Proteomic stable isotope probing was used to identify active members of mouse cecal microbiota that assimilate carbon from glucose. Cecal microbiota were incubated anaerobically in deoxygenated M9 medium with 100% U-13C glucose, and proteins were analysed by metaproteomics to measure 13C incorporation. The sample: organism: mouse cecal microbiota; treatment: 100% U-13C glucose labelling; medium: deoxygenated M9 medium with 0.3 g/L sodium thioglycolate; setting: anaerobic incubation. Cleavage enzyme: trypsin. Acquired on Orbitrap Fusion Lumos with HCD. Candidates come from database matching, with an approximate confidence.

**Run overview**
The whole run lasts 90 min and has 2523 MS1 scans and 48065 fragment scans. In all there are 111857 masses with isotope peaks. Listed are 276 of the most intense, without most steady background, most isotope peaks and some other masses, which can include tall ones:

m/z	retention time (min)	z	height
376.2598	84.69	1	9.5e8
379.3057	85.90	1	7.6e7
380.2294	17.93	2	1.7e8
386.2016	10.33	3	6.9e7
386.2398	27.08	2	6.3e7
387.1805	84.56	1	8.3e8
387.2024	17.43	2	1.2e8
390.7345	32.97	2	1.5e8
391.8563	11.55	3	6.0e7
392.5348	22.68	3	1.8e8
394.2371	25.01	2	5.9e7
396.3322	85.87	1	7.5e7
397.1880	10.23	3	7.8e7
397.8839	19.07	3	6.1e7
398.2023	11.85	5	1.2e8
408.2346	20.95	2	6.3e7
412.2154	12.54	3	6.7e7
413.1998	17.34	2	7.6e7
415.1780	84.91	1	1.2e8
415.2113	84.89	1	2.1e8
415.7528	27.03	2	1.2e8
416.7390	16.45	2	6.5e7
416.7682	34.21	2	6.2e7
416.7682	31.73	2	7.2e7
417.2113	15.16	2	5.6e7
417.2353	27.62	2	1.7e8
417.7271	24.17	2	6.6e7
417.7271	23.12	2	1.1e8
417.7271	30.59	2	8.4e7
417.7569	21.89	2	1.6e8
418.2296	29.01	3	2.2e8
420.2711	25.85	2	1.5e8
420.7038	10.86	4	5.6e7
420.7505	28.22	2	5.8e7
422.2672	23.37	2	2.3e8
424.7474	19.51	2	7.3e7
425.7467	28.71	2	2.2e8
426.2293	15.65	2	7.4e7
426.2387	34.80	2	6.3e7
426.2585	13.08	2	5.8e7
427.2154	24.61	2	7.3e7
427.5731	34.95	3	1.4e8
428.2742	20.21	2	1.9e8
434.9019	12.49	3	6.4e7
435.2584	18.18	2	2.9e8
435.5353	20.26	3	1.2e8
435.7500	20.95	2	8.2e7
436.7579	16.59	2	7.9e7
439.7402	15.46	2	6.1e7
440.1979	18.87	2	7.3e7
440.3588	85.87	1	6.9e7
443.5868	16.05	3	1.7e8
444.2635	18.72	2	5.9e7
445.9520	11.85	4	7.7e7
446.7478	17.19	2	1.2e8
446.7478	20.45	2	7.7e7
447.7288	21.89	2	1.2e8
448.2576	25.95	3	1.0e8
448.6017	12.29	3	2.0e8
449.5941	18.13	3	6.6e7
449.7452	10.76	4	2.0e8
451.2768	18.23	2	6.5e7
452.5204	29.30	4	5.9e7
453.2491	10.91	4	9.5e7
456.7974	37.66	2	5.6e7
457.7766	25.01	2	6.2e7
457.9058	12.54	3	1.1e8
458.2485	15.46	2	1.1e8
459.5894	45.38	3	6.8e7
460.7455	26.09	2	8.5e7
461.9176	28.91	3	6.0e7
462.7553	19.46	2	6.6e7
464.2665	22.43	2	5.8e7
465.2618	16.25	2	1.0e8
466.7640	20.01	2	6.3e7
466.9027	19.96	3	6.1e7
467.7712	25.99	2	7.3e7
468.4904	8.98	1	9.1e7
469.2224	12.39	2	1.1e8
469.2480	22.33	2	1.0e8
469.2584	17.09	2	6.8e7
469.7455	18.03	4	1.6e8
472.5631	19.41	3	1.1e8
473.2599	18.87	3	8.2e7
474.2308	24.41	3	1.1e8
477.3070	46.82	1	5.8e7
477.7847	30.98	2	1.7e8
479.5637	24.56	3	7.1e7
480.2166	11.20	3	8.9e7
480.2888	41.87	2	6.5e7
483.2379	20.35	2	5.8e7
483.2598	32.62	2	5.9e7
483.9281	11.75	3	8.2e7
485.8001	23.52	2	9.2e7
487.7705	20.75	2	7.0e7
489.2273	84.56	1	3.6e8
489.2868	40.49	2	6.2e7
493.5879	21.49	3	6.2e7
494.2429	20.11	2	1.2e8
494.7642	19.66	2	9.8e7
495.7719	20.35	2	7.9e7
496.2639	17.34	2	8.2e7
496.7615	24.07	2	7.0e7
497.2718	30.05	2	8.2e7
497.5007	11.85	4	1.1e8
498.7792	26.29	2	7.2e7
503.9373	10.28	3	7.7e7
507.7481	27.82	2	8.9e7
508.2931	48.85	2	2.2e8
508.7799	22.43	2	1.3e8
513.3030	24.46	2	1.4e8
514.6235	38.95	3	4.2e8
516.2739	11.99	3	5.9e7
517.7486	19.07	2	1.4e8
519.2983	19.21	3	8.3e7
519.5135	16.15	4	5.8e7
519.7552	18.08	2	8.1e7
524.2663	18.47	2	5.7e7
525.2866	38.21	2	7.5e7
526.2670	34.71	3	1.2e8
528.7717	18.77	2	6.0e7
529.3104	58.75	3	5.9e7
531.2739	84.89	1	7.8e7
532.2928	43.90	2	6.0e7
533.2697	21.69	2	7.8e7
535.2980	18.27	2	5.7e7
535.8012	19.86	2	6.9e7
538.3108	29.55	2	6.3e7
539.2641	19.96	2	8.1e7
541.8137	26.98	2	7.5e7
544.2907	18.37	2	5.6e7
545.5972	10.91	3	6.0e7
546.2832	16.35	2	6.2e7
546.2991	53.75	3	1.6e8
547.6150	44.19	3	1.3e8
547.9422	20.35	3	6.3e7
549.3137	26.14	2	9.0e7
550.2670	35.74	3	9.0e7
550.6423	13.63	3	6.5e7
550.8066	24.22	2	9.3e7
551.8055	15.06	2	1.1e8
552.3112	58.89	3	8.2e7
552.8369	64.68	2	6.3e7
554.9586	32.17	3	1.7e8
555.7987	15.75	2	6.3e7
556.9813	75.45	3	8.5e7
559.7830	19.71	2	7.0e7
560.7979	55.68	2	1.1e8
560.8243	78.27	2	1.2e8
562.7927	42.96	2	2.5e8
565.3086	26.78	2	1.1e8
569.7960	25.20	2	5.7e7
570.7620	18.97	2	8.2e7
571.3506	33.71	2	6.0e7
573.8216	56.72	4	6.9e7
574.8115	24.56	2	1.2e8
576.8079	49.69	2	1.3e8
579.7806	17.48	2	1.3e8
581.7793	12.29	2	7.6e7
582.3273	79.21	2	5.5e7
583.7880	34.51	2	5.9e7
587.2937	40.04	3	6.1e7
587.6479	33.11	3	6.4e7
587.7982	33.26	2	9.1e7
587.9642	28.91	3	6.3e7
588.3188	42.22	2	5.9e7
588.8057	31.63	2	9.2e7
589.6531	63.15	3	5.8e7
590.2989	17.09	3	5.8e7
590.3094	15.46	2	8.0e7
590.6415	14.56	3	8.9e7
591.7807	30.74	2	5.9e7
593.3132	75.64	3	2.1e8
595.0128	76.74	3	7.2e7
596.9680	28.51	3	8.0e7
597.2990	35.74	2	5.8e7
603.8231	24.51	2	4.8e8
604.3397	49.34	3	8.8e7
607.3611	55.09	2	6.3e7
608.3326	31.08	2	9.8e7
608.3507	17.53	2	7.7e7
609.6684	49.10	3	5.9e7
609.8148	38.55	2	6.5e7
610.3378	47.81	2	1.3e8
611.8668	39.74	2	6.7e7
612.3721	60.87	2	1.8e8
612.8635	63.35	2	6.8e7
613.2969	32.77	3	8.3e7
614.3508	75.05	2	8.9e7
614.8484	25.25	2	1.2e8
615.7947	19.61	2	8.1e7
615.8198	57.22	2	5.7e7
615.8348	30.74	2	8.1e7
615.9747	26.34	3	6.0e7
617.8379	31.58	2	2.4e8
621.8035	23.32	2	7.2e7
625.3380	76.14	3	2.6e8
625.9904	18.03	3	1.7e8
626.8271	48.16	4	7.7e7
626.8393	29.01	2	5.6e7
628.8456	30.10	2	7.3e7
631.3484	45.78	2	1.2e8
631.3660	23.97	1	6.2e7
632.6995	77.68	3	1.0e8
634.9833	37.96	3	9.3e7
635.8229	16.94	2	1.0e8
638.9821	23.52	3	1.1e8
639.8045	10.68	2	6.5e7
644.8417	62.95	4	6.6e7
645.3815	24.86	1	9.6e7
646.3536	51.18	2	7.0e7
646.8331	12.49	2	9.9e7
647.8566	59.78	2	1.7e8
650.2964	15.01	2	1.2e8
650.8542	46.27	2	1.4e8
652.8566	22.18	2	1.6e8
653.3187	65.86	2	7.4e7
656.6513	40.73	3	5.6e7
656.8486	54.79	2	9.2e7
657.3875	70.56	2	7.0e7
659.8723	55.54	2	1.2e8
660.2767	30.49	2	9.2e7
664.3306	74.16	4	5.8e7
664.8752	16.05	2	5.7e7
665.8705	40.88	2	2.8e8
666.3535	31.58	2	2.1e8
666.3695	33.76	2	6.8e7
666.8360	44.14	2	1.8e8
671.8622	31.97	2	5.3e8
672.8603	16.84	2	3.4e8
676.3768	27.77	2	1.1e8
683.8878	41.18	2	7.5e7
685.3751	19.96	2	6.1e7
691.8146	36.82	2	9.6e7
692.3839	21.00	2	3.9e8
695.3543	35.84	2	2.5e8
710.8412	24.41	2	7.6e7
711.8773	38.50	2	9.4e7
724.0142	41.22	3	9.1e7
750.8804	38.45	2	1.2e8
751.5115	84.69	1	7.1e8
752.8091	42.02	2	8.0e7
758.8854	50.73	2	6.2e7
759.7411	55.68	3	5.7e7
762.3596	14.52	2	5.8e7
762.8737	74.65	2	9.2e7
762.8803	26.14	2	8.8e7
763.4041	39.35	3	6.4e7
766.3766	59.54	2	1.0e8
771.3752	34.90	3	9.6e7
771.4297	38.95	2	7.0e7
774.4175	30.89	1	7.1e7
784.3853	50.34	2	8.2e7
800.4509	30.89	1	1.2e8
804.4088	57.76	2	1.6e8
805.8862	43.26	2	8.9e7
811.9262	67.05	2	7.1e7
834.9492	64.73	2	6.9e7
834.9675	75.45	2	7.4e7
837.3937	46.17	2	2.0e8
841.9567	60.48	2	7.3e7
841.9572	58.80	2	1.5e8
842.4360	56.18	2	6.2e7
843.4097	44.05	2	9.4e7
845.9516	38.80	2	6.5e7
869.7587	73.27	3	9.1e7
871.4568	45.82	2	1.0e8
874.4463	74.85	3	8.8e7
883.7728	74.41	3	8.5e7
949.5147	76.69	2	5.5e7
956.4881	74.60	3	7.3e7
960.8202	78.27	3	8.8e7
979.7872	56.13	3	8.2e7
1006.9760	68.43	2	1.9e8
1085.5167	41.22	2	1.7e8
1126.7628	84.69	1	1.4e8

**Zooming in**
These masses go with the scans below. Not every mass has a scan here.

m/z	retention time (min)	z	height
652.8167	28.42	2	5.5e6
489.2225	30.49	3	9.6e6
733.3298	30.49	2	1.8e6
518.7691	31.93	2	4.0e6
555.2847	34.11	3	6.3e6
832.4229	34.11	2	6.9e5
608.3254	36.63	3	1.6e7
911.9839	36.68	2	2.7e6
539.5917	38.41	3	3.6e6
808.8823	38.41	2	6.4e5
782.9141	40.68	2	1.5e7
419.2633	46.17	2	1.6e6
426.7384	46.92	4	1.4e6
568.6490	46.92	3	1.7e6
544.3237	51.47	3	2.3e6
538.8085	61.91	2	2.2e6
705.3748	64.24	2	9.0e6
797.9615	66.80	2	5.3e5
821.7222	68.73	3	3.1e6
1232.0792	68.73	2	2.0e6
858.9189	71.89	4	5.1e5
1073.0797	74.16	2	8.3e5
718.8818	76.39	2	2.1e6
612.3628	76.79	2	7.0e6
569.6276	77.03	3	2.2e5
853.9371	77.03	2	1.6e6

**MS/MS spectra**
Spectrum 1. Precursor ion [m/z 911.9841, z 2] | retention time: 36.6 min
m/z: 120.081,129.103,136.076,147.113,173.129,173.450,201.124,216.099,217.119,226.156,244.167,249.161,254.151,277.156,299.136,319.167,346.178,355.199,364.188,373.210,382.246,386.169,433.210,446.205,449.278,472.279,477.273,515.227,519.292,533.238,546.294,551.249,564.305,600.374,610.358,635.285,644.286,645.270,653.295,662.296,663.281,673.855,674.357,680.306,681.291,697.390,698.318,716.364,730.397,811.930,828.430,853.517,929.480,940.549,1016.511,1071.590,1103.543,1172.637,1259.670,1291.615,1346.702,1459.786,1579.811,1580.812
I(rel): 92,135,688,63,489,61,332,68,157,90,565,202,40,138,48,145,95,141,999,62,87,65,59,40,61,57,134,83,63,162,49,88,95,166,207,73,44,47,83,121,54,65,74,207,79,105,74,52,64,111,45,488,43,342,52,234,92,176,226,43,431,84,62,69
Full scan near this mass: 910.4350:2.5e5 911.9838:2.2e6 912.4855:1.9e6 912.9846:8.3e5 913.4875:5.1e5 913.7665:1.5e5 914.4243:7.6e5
Fragment ions: 147.113 y1, 244.167 y2, 373.210 y3, 472.279 y4, 600.374 y5, 853.517 y8, 940.549 y9, 1071.590 y10, 1172.637 y11, 1259.670 y12, 1346.702 y13, 673.855 y13^2, 1459.786 y14, 730.397 y14^2, 811.930 y15^2, 201.124 b2, 364.188 b3, 477.273 b4, 564.305 b5, 1579.811 b15, 129.103 y1-18, 226.156 y2-18, 355.199 y3-18, 346.178 b3-18, 546.294 b5-18, 173.129 a2, 449.278 a4, 249.161 int IY-28, 254.151 int PGV, 277.156 int IY, 382.246 int PGVK, 610.358 int PGVKVE, 136.076 immonium Y, 674.357 y13^2 13C, 1580.812 b15 13C
Candidates, best first:
1. SIYLSSTMSPGVKVEPK 0.99

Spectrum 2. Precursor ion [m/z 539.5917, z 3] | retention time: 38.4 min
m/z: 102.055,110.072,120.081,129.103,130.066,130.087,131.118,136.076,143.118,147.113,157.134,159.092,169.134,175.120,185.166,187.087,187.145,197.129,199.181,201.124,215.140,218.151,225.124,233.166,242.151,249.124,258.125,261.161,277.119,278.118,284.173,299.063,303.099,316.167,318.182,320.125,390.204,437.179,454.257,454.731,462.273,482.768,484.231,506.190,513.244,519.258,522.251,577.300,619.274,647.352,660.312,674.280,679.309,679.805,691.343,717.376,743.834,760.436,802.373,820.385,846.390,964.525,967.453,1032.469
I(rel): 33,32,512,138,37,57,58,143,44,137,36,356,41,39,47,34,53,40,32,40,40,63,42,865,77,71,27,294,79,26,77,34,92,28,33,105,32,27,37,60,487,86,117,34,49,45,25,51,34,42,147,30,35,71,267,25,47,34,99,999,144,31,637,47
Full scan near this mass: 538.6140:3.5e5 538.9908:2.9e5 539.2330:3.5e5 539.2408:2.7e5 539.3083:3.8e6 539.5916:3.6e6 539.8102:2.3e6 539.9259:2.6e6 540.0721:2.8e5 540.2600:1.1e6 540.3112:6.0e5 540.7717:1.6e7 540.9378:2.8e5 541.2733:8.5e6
Fragment ions: 147.113 y1, 284.173 y2, 513.244 y4, 660.312 y5, 846.390 y6, 1032.469 y7, 242.151 b2, 129.103 y1-18, 130.087 y1-17, 679.309 y11-18^2, 679.805 y11-17^2, 743.834 y12-17^2, 225.124 b2-17, 110.072 immonium H, 120.081 immonium F, 159.092 immonium W
Candidates, best first:
1. IQQGSAWWFNDHK 0.99
Likely co-fragmented peptide: LGFLKGWEK, 2+, precursor 539.31. Ions: 318.182 b3, 519.258 y4, 647.352 y5, 760.436 y6, 964.525 y8

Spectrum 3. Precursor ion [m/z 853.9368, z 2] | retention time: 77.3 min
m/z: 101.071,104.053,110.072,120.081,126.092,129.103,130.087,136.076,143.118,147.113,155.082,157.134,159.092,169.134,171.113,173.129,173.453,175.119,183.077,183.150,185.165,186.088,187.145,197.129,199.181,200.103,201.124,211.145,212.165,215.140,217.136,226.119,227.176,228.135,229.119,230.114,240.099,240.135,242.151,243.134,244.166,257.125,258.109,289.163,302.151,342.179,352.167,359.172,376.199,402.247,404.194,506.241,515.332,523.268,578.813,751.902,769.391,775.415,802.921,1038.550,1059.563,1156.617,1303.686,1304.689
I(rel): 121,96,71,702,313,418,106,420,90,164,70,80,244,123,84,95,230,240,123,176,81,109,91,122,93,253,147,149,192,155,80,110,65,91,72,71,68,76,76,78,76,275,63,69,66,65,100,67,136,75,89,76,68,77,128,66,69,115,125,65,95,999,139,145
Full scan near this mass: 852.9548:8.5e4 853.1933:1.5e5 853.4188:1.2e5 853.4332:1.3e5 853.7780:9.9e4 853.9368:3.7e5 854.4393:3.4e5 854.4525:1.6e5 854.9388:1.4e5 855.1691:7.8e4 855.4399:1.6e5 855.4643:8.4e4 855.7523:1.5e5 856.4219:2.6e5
Fragment ions: 175.119 y1, 289.163 y2, 402.247 y3, 515.332 y4, 775.415 y6, 1059.563 y9, 1156.617 y10, 578.813 y10^2, 1303.686 y11, 200.103 b2, 257.125 b3, 404.194 b4, 183.077 b2-17, 240.099 b3-17, 376.199 a4, 302.151 int FPG, 352.167 int GFF, 101.071 immonium Q, 104.053 immonium M, 120.081 immonium F, 1304.689 y11 13C
Candidates, best first:
1. AQGFFPGNLMEIINR 0.99

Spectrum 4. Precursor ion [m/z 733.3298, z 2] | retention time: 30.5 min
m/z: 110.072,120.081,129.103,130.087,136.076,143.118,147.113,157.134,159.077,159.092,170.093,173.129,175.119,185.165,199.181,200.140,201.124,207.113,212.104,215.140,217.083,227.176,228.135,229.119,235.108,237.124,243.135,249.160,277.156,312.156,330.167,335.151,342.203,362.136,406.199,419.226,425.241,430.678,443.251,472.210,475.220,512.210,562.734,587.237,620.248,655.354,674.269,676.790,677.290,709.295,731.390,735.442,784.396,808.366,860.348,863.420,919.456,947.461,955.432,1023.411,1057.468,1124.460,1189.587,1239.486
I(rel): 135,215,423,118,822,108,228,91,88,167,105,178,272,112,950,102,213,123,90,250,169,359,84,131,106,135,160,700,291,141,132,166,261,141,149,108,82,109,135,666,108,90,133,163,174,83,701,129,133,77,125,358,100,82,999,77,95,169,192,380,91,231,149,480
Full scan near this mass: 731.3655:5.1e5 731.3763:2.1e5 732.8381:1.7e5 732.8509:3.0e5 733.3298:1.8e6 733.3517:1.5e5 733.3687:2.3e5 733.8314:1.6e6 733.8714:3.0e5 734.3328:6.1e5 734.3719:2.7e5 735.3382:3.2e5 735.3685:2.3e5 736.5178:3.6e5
Fragment ions: 175.119 y1, 335.151 y2, 472.210 y3, 587.237 y4, 674.269 y5, 860.348 y6, 430.678 y6^2, 1023.411 y7, 512.210 y7^2, 1124.460 y8, 562.734 y8^2, 1239.486 y9, 620.248 y9^2, 676.790 y10^2, 227.176 b2, 342.203 b3, 443.251 b4, 425.241 b4-18, 199.181 a2, 201.124 int LD-28, 217.083 int DT, 229.119 int LD, 312.156 int LDT-18, 330.167 int LDT, 110.072 immonium H, 136.076 immonium Y, 159.092 immonium W, 677.290 y10^2 13C
Candidates, best first:
1. ILDTYWSDHC[Carbamidomethyl]R 0.99
Likely co-fragmented peptide: YIELYEHVTGNK, 2+, precursor 733.37. Ions: 147.113 y1, 277.156 b2, 406.199 b3, 419.226 y4, 655.354 y6, 784.396 y7, 947.461 y8, 1189.587 y10

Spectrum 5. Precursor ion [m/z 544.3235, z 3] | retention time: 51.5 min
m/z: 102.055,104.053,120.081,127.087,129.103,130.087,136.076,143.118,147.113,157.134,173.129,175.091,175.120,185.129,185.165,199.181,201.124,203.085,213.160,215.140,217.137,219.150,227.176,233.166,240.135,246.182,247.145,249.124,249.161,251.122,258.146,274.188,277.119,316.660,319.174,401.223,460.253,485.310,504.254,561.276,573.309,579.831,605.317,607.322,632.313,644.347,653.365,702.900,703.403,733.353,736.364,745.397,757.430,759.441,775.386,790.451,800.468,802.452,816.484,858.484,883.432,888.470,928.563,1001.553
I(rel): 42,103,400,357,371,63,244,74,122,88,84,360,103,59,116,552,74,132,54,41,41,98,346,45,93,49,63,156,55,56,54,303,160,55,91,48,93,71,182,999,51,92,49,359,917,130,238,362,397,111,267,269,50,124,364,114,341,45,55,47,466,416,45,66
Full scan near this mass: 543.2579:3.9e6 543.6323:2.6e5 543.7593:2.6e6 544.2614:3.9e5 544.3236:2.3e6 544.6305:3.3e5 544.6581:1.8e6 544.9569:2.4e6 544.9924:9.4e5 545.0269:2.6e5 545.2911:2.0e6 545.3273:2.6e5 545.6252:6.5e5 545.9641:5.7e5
Fragment ions: 147.113 y1, 246.182 y2, 485.310 y5, 800.468 y8, 579.831 y11^2, 653.365 y12^2, 702.900 y13^2, 759.441 y14^2, 227.176 b2, 703.403 b6, 129.103 y1-18, 130.087 y1-17, 199.181 a2, 240.135 int APA, 102.055 immonium E, 120.081 immonium F
Candidates, best first:
1. ILVFTEKPFAPAAVK 0.99
Likely co-fragmented peptide: AKEMIAMLLAGGQGSR, 3+, precursor 544.96. Ions: 175.120 y1, 319.174 y3, 504.254 y5, 561.276 y6, 573.309 b5, 632.313 y7, 644.347 b6, 745.397 y8, 775.386 b7, 858.484 y9, 888.470 b8, 1001.553 b9

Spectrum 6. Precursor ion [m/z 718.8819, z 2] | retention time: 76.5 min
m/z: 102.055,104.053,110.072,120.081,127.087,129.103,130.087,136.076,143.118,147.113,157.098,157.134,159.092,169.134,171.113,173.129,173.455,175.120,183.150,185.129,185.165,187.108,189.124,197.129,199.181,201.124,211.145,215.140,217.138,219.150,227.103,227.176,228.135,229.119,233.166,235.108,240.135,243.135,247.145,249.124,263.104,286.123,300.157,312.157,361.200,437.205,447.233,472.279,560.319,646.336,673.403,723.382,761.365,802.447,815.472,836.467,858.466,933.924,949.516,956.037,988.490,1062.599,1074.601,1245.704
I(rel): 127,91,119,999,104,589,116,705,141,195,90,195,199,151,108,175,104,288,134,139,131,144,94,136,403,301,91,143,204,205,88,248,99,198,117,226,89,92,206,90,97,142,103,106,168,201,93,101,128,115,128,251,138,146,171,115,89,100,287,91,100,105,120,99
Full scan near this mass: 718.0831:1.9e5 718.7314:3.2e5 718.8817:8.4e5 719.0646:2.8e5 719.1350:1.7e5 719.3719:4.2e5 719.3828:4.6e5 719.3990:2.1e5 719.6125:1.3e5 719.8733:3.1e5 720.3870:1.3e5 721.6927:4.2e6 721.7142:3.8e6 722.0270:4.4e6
Fragment ions: 175.120 y1, 447.233 y4, 560.319 y5, 673.403 y6, 802.447 y7, 949.516 y8, 1062.599 y9, 286.123 b3-18, 102.055 immonium E, 104.053 immonium M, 120.081 immonium F
Candidates, best first:
1. AMTALFEIITGNR 0.99

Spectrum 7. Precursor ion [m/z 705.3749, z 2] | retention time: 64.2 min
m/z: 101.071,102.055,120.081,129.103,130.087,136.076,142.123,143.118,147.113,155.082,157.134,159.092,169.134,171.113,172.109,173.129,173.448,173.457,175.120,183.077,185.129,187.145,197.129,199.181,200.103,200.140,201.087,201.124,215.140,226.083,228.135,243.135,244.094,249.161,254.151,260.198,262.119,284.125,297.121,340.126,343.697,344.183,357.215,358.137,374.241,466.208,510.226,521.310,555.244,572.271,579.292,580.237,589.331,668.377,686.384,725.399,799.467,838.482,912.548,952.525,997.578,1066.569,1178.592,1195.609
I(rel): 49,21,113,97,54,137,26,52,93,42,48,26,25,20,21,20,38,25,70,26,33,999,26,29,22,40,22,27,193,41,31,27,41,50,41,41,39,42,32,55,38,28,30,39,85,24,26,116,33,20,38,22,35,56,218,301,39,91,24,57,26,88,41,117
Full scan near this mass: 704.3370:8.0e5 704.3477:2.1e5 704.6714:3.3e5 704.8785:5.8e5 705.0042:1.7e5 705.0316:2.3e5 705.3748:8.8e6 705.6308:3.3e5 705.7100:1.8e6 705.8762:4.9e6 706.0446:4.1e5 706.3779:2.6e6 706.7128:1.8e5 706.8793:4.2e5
Fragment ions: 147.113 y1, 260.198 y2, 374.241 y3, 521.310 y4, 668.377 y5, 725.399 y6, 838.482 y7, 952.525 y8, 1066.569 y9, 1195.609 y10, 215.140 b2, 344.183 b3, 572.271 b5, 129.103 y1-18, 130.087 y1-17, 357.215 y3-17, 1178.592 y10-17, 197.129 b2-18, 555.244 b5-17, 187.145 a2, 143.118 int LG-28, 171.113 int LG, 200.140 int NL-28, 226.083 int EN-18, 228.135 int NL, 243.135 int IE, 244.094 int EN, 262.119 int FN, 340.126 int ENN-18, 358.137 int ENN, 466.208 int GFFN, 102.055 immonium E, 120.081 immonium F
Candidates, best first:
1. TIENNLGFFNIK 0.99

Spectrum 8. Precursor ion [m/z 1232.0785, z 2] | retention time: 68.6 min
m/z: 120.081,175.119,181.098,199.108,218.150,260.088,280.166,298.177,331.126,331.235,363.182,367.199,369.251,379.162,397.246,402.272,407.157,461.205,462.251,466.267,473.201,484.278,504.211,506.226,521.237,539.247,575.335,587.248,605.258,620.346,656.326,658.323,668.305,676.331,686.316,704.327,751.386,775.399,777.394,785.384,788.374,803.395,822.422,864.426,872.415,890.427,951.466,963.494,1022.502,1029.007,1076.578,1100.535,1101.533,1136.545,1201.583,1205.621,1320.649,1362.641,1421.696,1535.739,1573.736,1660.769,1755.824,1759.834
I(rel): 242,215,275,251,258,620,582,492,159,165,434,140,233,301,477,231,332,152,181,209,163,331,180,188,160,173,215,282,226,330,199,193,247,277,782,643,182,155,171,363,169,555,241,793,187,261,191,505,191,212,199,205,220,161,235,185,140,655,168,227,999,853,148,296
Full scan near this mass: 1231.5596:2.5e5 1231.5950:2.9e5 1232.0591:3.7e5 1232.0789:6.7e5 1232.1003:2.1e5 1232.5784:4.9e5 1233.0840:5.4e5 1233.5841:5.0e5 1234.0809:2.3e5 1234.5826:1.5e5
Fragment ions: 218.150 y2, 331.235 y3, 402.272 y4, 620.346 y6, 751.386 y7, 822.422 y8, 951.466 y9, 1022.502 y10, 1136.545 y11, 1362.641 y13, 1573.736 y15, 1660.769 y16, 1759.834 y17, 1029.007 y20^2, 260.088 b3, 407.157 b4, 504.211 b5, 605.258 b6, 704.327 b7, 803.395 b8, 890.427 b9, 1101.533 b11, 587.248 b6-18, 686.316 b7-18, 785.384 b8-18, 872.415 b9-18, 379.162 a4, 676.331 a7, 775.399 a8, 181.098 int PT-18, 199.108 int PT, 280.166 int PTV-18, 298.177 int PTV, 397.246 int PTVV, 461.205 int DFPT, 484.278 int PTVVS, 120.081 immonium F
Candidates, best first:
1. SGDFPTVVSPNPENAEAMSMAIAK 0.99

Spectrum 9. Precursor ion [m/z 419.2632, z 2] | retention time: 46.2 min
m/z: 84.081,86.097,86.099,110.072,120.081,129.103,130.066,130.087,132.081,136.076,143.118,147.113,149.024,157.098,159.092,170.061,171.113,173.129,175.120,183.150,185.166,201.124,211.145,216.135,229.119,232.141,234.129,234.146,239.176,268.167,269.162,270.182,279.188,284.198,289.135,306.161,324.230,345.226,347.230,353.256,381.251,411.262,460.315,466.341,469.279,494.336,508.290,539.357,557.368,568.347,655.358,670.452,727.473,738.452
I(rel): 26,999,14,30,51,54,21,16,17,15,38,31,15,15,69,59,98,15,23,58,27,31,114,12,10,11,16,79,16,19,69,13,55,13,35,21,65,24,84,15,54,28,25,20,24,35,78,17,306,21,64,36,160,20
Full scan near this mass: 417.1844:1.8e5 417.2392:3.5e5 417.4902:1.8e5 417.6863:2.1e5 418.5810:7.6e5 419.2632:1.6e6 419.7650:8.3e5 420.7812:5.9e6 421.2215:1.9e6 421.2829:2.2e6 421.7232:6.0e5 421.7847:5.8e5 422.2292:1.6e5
Fragment ions: 269.162 y2, 469.279 y4, 568.347 y5, 738.452 y7, 157.098 b2, 270.182 b3, 129.103 a2, 86.097 immonium L/I, 110.072 immonium H
Candidates, best first:
1. VGLVTVHL 0.60

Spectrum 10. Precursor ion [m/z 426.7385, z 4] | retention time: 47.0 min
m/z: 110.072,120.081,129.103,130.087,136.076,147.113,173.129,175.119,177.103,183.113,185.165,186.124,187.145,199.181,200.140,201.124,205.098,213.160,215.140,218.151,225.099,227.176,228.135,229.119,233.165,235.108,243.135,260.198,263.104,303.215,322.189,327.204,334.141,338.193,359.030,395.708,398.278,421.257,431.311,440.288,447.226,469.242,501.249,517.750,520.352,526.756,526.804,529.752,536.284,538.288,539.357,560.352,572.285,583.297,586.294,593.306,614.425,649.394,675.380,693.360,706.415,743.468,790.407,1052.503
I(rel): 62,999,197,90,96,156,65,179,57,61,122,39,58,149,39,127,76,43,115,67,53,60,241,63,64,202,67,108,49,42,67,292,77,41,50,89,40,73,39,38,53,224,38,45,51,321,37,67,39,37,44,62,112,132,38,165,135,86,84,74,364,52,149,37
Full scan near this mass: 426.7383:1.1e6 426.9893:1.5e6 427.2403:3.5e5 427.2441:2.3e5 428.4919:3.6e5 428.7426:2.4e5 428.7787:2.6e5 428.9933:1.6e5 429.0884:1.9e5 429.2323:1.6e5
Fragment ions: 175.119 y1, 303.215 y2, 431.311 y3, 560.352 y4, 675.380 y5, 338.193 y5^2, 790.407 y6, 395.708 y6^2, 469.242 y7^2, 1052.503 y8, 526.756 y8^2, 583.297 y9^2, 228.135 b2, 327.204 b3, 539.357 b5, 517.750 y8-18^2, 200.140 a2, 185.165 int VI-28, 199.181 int IL-28, 201.124 int LD-28, 213.160 int VI, 227.176 int IL, 229.119 int LD, 235.108 int DF-28, 263.104 int DF, 120.081 immonium F
Candidates, best first:
1. LNVVILDFDDEKKR 0.90
2. INVVILDFDDEKKR 0.10
The I/L forms fit the peaks equally well.
Likely co-fragmented peptide: FGEFILK, 2+, precursor 427.24. Ions: 147.113 y1, 205.098 b2, 260.198 y2, 334.141 b3, 520.352 y4, 649.394 y5, 706.415 y6

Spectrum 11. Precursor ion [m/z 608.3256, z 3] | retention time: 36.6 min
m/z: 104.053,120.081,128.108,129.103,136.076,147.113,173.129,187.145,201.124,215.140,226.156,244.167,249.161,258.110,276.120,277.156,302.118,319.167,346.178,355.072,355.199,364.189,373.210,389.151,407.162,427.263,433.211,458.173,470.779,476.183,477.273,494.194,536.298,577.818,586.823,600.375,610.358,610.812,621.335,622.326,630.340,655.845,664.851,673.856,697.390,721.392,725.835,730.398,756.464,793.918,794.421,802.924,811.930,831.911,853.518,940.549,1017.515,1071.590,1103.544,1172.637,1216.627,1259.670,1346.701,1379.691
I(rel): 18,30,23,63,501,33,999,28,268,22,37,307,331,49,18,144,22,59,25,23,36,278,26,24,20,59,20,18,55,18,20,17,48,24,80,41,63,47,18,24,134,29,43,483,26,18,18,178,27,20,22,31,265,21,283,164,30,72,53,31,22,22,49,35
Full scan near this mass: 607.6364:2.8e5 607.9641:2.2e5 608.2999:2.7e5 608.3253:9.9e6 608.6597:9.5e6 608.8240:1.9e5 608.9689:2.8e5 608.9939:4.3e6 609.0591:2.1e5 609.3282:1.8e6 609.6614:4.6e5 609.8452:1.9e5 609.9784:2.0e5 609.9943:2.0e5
The same neutral mass as scan 1, in a different charge state and at about the same time. Recurring here: scan 1's y9, y10, y11, y12, y13, y13^2, y14^2 and y15^2.
Fragment ions: 147.113 y1, 244.167 y2, 373.210 y3, 600.375 y5, 756.464 y7, 853.518 y8, 427.263 y8^2, 940.549 y9, 470.779 y9^2, 1071.590 y10, 536.298 y10^2, 1172.637 y11, 586.823 y11^2, 1259.670 y12, 630.340 y12^2, 1346.701 y13, 673.856 y13^2, 730.398 y14^2, 811.930 y15^2, 201.124 b2, 364.189 b3, 477.273 b4, 129.103 y1-18, 226.156 y2-18, 355.199 y3-18, 577.818 y11-18^2, 621.335 y12-18^2, 664.851 y13-18^2, 721.392 y14-18^2, 802.924 y15-18^2, 346.178 b3-18, 173.129 a2, 249.161 int IY-28, 258.110 int SST-18, 276.120 int SST, 277.156 int IY, 407.162 int SSTM, 610.358 int PGVKVE, 104.053 immonium M, 136.076 immonium Y
Candidates, best first:
1. SIYLSSTMSPGVKVEPK 0.99

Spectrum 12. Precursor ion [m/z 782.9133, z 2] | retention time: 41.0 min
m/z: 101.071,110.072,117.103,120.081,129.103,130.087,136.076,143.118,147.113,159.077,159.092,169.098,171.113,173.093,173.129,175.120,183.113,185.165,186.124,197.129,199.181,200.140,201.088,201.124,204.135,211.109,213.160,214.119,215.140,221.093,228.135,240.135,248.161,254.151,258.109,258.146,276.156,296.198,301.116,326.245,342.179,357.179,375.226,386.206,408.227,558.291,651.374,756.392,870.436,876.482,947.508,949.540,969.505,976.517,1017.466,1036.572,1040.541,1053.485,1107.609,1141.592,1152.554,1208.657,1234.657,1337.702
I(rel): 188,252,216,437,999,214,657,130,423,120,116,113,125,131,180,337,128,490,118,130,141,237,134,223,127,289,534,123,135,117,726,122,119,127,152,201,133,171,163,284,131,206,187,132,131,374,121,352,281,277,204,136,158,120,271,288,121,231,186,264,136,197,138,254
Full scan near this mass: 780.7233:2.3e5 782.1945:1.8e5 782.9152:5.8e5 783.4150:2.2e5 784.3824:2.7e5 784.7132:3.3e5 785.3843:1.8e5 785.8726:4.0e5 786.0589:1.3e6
Fragment ions: 147.113 y1, 276.156 y2, 375.226 y3, 651.374 y5, 949.540 y8, 1036.572 y9, 1107.609 y10, 1208.657 y11, 1337.702 y12, 228.135 b2, 357.179 b3, 129.103 y1-18, 130.087 y1-17, 258.146 y2-18, 211.109 b2-17, 200.140 a2, 386.206 int SGLQ, 101.071 immonium Q, 136.076 immonium Y
Candidates, best first:
1. VQETASGLQYIVEK 0.99

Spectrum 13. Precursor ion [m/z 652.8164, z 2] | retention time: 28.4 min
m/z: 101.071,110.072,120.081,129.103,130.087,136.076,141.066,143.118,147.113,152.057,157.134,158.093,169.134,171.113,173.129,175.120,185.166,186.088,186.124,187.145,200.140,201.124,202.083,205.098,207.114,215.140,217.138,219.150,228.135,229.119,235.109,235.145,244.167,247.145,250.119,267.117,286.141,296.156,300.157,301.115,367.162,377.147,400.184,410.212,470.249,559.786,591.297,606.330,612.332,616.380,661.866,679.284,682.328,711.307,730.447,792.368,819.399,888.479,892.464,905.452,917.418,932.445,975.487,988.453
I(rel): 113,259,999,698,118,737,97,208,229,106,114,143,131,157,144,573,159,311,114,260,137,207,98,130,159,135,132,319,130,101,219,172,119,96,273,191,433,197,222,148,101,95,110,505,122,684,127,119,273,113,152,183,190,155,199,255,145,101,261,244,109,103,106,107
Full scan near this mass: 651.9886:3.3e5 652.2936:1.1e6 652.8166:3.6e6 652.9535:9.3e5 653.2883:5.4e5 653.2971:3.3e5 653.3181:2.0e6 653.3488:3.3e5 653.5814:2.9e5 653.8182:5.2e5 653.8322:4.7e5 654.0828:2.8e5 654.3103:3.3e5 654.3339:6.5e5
Fragment ions: 175.120 y1, 679.284 y6, 792.368 y7, 905.452 y8, 186.088 b2, 301.115 b3, 400.184 b4, 158.093 a2
Candidates, best first:
1. NADVLIC[Carbamidomethyl]DTAGR 0.90

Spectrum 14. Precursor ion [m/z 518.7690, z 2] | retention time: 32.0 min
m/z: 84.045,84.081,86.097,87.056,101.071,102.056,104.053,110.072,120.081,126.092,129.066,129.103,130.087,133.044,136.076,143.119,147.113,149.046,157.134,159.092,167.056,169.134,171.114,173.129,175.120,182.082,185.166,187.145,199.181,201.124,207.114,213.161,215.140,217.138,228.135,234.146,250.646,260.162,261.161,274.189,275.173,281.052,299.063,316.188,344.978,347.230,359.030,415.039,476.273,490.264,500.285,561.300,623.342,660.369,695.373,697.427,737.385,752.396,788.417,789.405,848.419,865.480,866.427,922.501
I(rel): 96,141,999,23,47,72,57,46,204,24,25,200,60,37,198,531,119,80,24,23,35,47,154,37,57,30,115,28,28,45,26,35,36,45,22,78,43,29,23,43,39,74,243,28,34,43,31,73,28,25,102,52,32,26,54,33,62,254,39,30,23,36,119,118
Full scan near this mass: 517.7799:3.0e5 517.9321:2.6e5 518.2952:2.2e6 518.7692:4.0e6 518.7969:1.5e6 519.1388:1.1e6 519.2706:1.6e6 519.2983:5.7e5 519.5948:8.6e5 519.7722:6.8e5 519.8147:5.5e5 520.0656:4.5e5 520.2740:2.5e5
Fragment ions: 147.113 y1, 234.146 y2, 347.230 y3, 476.273 y4, 623.342 y5, 737.385 y6, 866.427 y7, 490.264 y8^2, 171.114 b2, 129.103 y1-18, 130.087 y1-17, 848.419 y7-18, 143.119 a2, 173.129 int IS-28, 201.124 int IS, 84.045 immonium E-18, 84.081 immonium K-17, 86.097 immonium L/I, 87.056 immonium N, 102.056 immonium E, 120.081 immonium F
Candidates, best first:
1. GIENFEISK 0.99

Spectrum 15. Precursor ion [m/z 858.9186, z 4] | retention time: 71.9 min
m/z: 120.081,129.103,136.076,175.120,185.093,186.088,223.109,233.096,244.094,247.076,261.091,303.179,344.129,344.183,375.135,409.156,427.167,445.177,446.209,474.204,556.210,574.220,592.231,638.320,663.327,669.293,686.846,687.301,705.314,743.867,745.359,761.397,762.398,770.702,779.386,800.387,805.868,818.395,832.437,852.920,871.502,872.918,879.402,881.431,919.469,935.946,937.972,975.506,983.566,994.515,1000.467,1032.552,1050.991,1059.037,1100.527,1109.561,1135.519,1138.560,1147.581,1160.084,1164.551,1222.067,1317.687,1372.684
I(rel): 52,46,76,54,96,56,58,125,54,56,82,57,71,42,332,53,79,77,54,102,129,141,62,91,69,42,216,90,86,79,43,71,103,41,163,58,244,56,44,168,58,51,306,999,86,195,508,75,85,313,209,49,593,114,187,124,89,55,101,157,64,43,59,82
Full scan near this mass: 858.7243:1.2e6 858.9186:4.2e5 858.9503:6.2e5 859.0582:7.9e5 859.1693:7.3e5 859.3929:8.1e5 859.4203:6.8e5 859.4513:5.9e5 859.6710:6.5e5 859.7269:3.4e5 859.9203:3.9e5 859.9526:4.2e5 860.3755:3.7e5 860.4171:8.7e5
Fragment ions: 175.120 y1, 303.179 y2, 983.566 y8, 762.398 b6, 1135.519 b9, 120.081 immonium F, 136.076 immonium Y
Candidates, best first:
1. KYLIEDEEDPNSENDFGNNIIPNLLKDQR 0.60
Likely co-fragmented peptide: ANITGIDLSAGMLDVAR, 2+, precursor 858.95. Ions: 186.088 b2, 761.397 y7, 832.437 y8, 919.469 y9, 1032.552 y10, 1147.581 y11, 1317.687 y13, 1372.684 b14

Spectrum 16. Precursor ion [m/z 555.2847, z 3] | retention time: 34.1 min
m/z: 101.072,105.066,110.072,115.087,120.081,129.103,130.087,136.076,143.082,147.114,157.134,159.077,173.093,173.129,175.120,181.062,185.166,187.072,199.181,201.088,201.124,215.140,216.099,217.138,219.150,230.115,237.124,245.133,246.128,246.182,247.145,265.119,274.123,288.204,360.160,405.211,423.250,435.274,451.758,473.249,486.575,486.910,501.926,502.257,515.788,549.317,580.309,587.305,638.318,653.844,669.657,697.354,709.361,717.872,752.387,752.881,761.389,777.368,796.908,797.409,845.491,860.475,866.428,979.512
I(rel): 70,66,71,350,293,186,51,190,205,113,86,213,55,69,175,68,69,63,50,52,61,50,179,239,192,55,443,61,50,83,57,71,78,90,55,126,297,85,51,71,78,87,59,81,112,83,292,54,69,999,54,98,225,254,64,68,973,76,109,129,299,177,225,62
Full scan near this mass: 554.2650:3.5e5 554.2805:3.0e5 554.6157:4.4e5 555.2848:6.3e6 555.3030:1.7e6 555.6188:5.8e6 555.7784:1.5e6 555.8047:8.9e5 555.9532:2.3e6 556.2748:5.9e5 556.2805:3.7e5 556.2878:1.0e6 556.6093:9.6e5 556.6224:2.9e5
Fragment ions: 175.120 y1, 405.211 y3, 451.758 y7^2, 515.788 y8^2, 580.309 y9^2, 653.844 y10^2, 717.872 y11^2, 761.389 y12^2, 796.908 y13^2, 143.082 b2, 230.115 b3, 709.361 y11-17^2, 752.387 y12-18^2, 752.881 y12-17^2, 115.087 a2, 159.077 int AS, 216.099 int SQ, 101.072 immonium Q, 120.081 immonium F, 797.409 y13^2 13C
Candidates, best first:
1. AASQFEQLRLDTER 0.99

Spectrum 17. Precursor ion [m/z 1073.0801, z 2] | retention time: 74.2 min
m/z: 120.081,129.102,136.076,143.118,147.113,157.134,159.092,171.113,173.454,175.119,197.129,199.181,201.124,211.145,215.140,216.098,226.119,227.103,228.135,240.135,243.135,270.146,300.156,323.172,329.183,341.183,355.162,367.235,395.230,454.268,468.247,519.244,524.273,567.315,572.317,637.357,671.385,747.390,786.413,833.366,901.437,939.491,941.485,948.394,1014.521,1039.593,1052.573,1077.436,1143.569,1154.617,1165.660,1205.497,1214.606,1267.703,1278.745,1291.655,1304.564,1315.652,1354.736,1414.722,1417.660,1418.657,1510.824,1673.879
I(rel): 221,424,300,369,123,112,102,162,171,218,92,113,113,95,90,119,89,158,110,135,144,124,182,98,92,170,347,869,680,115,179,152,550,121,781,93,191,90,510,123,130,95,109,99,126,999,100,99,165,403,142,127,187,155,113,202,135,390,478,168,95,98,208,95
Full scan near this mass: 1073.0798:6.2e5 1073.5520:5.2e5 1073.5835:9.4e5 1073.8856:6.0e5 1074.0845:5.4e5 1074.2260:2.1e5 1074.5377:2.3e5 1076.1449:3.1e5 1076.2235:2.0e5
Fragment ions: 175.119 y1, 572.317 y5, 671.385 y6, 1039.593 y10, 1154.617 y11, 1267.703 y12, 1354.736 y13, 1510.824 y15, 1673.879 y16, 341.183 b4-18, 454.268 b5-18, 157.134 a2, 136.076 immonium Y
Candidates, best first:
1. AISSLYGVSIDPASIVPQATR 0.90

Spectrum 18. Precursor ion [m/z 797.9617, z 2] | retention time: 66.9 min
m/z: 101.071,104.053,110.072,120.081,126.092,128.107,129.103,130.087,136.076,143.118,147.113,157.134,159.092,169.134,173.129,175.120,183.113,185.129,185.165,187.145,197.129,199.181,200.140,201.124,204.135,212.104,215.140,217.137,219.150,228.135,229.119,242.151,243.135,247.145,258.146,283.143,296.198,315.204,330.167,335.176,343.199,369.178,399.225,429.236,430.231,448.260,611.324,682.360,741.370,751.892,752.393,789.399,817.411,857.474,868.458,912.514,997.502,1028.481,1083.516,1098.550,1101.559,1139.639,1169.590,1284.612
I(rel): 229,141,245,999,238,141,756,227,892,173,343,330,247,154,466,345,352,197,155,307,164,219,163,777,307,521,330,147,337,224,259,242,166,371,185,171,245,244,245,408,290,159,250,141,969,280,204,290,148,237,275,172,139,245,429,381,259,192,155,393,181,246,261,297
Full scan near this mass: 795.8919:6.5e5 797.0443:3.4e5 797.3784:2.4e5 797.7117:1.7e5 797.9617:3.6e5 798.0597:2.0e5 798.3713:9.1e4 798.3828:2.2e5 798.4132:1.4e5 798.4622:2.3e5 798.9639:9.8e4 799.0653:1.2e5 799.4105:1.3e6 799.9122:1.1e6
Fragment ions: 147.113 y1, 430.231 y4, 912.514 y8, 1139.639 y10, 343.199 b4, 129.103 y1-18, 130.087 y1-17, 258.146 y2-18, 212.104 b3-18, 315.204 a4, 101.071 immonium Q
Candidates, best first:
1. GTAIINILQLQPGEK 0.90

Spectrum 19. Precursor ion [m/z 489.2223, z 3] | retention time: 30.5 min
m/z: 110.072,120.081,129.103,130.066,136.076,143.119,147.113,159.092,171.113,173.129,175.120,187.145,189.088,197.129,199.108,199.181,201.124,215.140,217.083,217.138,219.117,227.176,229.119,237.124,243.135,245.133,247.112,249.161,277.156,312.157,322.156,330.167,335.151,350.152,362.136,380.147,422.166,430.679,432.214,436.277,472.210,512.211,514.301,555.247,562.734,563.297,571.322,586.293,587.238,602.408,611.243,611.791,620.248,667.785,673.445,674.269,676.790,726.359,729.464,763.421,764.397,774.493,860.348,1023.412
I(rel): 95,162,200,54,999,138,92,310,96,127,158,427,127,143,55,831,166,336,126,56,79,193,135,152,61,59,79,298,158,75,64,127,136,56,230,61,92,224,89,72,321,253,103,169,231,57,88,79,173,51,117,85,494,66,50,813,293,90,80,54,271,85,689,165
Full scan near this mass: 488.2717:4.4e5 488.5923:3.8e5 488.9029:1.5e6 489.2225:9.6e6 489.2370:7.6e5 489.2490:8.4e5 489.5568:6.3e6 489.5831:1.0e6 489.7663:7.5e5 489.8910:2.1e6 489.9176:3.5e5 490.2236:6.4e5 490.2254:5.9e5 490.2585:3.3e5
The same neutral mass as scan 4, at another charge and at about the same time. Shared peaks include that scan's y5, y6, y6^2, y7, y7^2, y8^2, y9^2 and y10^2.
Fragment ions: 175.120 y1, 335.151 y2, 472.210 y3, 587.238 y4, 674.269 y5, 860.348 y6, 430.679 y6^2, 1023.412 y7, 512.211 y7^2, 562.734 y8^2, 620.248 y9^2, 676.790 y10^2, 227.176 b2, 422.166 y6-17^2, 611.243 y9-18^2, 667.785 y10-18^2, 199.181 a2, 189.088 int DT-28, 201.124 int LD-28, 217.083 int DT, 229.119 int LD, 312.157 int LDT-18, 322.156 int YW-28, 330.167 int LDT, 350.152 int YW, 362.136 int DTY-18, 380.147 int DTY, 110.072 immonium H, 136.076 immonium Y, 159.092 immonium W
Candidates, best first:
1. ILDTYWSDHC[Carbamidomethyl]R 0.99

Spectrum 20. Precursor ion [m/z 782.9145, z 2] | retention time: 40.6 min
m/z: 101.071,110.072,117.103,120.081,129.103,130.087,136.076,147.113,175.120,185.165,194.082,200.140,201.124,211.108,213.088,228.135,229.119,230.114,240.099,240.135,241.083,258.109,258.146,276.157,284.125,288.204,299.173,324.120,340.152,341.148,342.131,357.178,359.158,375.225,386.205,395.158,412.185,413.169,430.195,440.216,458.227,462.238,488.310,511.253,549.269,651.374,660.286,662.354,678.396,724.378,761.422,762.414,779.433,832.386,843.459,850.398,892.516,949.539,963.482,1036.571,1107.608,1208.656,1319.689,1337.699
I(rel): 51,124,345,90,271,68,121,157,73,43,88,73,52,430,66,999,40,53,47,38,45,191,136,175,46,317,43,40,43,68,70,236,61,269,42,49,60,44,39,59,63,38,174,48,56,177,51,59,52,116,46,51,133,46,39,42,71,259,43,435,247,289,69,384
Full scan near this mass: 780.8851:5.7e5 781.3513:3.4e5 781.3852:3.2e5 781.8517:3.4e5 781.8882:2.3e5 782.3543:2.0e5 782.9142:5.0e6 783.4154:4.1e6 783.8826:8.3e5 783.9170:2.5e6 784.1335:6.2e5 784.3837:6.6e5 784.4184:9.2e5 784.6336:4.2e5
Same precursor as scan 12 and at about the same time. The peaks in common include that scan's y2, y3, y5, y8, y9, y10, y11 and y12.
Fragment ions: 147.113 y1, 276.157 y2, 375.225 y3, 488.310 y4, 651.374 y5, 779.433 y6, 892.516 y7, 949.539 y8, 1036.571 y9, 1107.608 y10, 1208.656 y11, 1337.699 y12, 228.135 b2, 357.178 b3, 458.227 b4, 129.103 y1-18, 130.087 y1-17, 258.146 y2-18, 761.422 y6-18, 1319.689 y12-18, 724.378 y13-18^2, 211.108 b2-17, 340.152 b3-17, 440.216 b4-18, 511.253 b5-18, 200.140 a2, 201.124 int VE-28, 229.119 int VE, 230.114 int QE-28, 240.099 int QE-18, 258.109 int QE, 299.173 int GLQ, 341.148 int QET-18, 359.158 int QET, 386.205 int SGLQ, 430.195 int QETA, 462.238 int GLQY, 101.071 immonium Q, 136.076 immonium Y
Candidates, best first:
1. VQETASGLQYIVEK 0.99

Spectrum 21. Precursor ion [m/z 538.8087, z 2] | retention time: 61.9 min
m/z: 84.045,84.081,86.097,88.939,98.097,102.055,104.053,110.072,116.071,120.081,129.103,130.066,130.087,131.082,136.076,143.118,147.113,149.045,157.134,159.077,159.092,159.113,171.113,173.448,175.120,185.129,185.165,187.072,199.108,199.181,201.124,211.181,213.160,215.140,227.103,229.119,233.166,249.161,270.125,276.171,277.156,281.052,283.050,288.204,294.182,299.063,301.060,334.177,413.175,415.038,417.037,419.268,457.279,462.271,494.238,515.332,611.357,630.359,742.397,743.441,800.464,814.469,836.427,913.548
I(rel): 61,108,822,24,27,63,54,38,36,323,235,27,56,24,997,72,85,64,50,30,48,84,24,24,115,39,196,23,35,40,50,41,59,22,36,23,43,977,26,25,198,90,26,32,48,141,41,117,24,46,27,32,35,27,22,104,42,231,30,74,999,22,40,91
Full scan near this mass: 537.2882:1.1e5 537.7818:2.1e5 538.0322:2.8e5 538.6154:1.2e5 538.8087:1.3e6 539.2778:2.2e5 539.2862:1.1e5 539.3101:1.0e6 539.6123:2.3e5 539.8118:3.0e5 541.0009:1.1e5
Fragment ions: 175.120 y1, 288.204 y2, 515.332 y4, 630.359 y5, 743.441 y6, 800.464 y7, 913.548 y8, 457.279 y8^2, 277.156 b2, 334.177 b3, 249.161 a2, 143.118 int LG-28, 171.113 int LG, 201.124 int ID-28, 229.119 int ID, 86.097 immonium L/I, 136.076 immonium Y
Candidates, best first:
1. YLGIDNLLR 0.99

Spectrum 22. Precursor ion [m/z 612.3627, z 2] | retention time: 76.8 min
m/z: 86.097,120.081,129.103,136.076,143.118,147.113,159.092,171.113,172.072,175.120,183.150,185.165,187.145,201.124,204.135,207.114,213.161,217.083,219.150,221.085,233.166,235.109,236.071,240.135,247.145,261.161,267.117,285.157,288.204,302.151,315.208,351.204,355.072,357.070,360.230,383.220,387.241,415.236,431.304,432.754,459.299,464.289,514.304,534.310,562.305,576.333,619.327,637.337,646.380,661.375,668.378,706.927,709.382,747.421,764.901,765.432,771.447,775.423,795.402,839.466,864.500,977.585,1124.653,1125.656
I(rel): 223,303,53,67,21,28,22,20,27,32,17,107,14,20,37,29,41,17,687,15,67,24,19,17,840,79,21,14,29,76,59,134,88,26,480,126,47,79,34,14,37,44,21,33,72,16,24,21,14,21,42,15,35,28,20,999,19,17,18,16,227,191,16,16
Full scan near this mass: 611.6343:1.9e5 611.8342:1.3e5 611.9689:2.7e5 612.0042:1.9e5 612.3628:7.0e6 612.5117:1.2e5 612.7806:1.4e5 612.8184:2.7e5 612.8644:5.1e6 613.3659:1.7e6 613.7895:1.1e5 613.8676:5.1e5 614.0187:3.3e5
Fragment ions: 147.113 y1, 204.135 y2, 351.204 y3, 464.289 y4, 668.378 y6, 765.432 y7, 383.220 y7^2, 864.500 y8, 432.754 y8^2, 977.585 y9, 1124.653 y10, 247.145 b2, 360.230 b3, 459.299 b4, 129.103 y1-18, 219.150 a2, 431.304 a4, 185.165 int IV-28, 213.161 int IV, 233.166 int FI-28, 261.161 int FI, 302.151 int PGF, 415.236 int PGFI, 562.305 int PGFIF, 619.327 int PGFIFG, 86.097 immonium L/I, 120.081 immonium F, 1125.656 y10 13C
Candidates, best first:
1. VFIVPGFIFGK 0.99

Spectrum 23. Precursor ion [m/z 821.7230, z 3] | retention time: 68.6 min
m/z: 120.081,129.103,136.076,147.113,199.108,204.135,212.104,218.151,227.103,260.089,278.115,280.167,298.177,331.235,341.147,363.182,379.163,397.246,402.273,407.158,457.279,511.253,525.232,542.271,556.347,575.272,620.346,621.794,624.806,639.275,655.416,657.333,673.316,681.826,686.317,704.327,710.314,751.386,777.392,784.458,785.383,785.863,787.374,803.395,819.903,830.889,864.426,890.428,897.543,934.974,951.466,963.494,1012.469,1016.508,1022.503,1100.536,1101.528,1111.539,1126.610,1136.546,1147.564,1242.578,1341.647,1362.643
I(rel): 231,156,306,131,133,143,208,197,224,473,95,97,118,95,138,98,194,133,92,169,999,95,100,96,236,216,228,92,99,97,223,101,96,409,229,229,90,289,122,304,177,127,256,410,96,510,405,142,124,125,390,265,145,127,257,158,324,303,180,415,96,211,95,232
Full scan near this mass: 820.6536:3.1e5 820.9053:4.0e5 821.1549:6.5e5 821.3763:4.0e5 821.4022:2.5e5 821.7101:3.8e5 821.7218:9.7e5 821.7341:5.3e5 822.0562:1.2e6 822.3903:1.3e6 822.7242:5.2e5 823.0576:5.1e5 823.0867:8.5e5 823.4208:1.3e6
The same neutral mass as scan 8, at another charge and at about the same time. Shared peaks include scan 8's y3, y4, y6, y7, y9, y10, y11 and y13.
Fragment ions: 147.113 y1, 218.151 y2, 331.235 y3, 402.273 y4, 620.346 y6, 751.386 y7, 951.466 y9, 1022.503 y10, 1136.546 y11, 1362.643 y13, 681.826 y13^2, 787.374 y15^2, 830.889 y16^2, 260.089 b3, 407.158 b4, 704.327 b7, 803.395 b8, 890.428 b9, 1101.528 b11, 129.103 y1-18, 673.316 y13-17^2, 686.317 b7-18, 785.383 b8-18, 379.163 a4, 199.108 int PT, 212.104 int PN, 227.103 int PE, 280.167 int PTV-18, 298.177 int PTV, 341.147 int NPE, 397.246 int PTVV, 120.081 immonium F
Candidates, best first:
1. SGDFPTVVSPNPENAEAMSMAIAK 0.99

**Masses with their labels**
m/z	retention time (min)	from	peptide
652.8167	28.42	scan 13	NADVLIC[Carbamidomethyl]DTAGR
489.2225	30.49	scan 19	ILDTYWSDHC[Carbamidomethyl]R
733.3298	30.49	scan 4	ILDTYWSDHC[Carbamidomethyl]R
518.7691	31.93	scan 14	GIENFEISK
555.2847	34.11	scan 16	AASQFEQLRLDTER
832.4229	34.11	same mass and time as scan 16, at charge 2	AASQFEQLRLDTER
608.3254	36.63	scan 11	SIYLSSTMSPGVKVEPK
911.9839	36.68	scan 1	SIYLSSTMSPGVKVEPK
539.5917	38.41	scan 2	IQQGSAWWFNDHK
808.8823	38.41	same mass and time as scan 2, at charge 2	IQQGSAWWFNDHK
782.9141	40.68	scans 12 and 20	VQETASGLQYIVEK
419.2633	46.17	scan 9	VGLVTVHL (uncertain)
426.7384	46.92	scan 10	LNVVILDFDDEKKR
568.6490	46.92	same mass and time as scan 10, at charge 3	LNVVILDFDDEKKR
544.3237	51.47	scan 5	ILVFTEKPFAPAAVK
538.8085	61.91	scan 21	YLGIDNLLR
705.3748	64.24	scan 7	TIENNLGFFNIK
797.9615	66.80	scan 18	GTAIINILQLQPGEK
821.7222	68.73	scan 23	SGDFPTVVSPNPENAEAMSMAIAK
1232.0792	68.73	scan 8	SGDFPTVVSPNPENAEAMSMAIAK
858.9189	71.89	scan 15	KYLIEDEEDPNSENDFGNNIIPNLLKDQR (uncertain)
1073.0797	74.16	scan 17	AISSLYGVSIDPASIVPQATR
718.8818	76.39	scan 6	AMTALFEIITGNR
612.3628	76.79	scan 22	VFIVPGFIFGK
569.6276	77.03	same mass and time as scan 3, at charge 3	AQGFFPGNLMEIINR
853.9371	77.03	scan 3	AQGFFPGNLMEIINR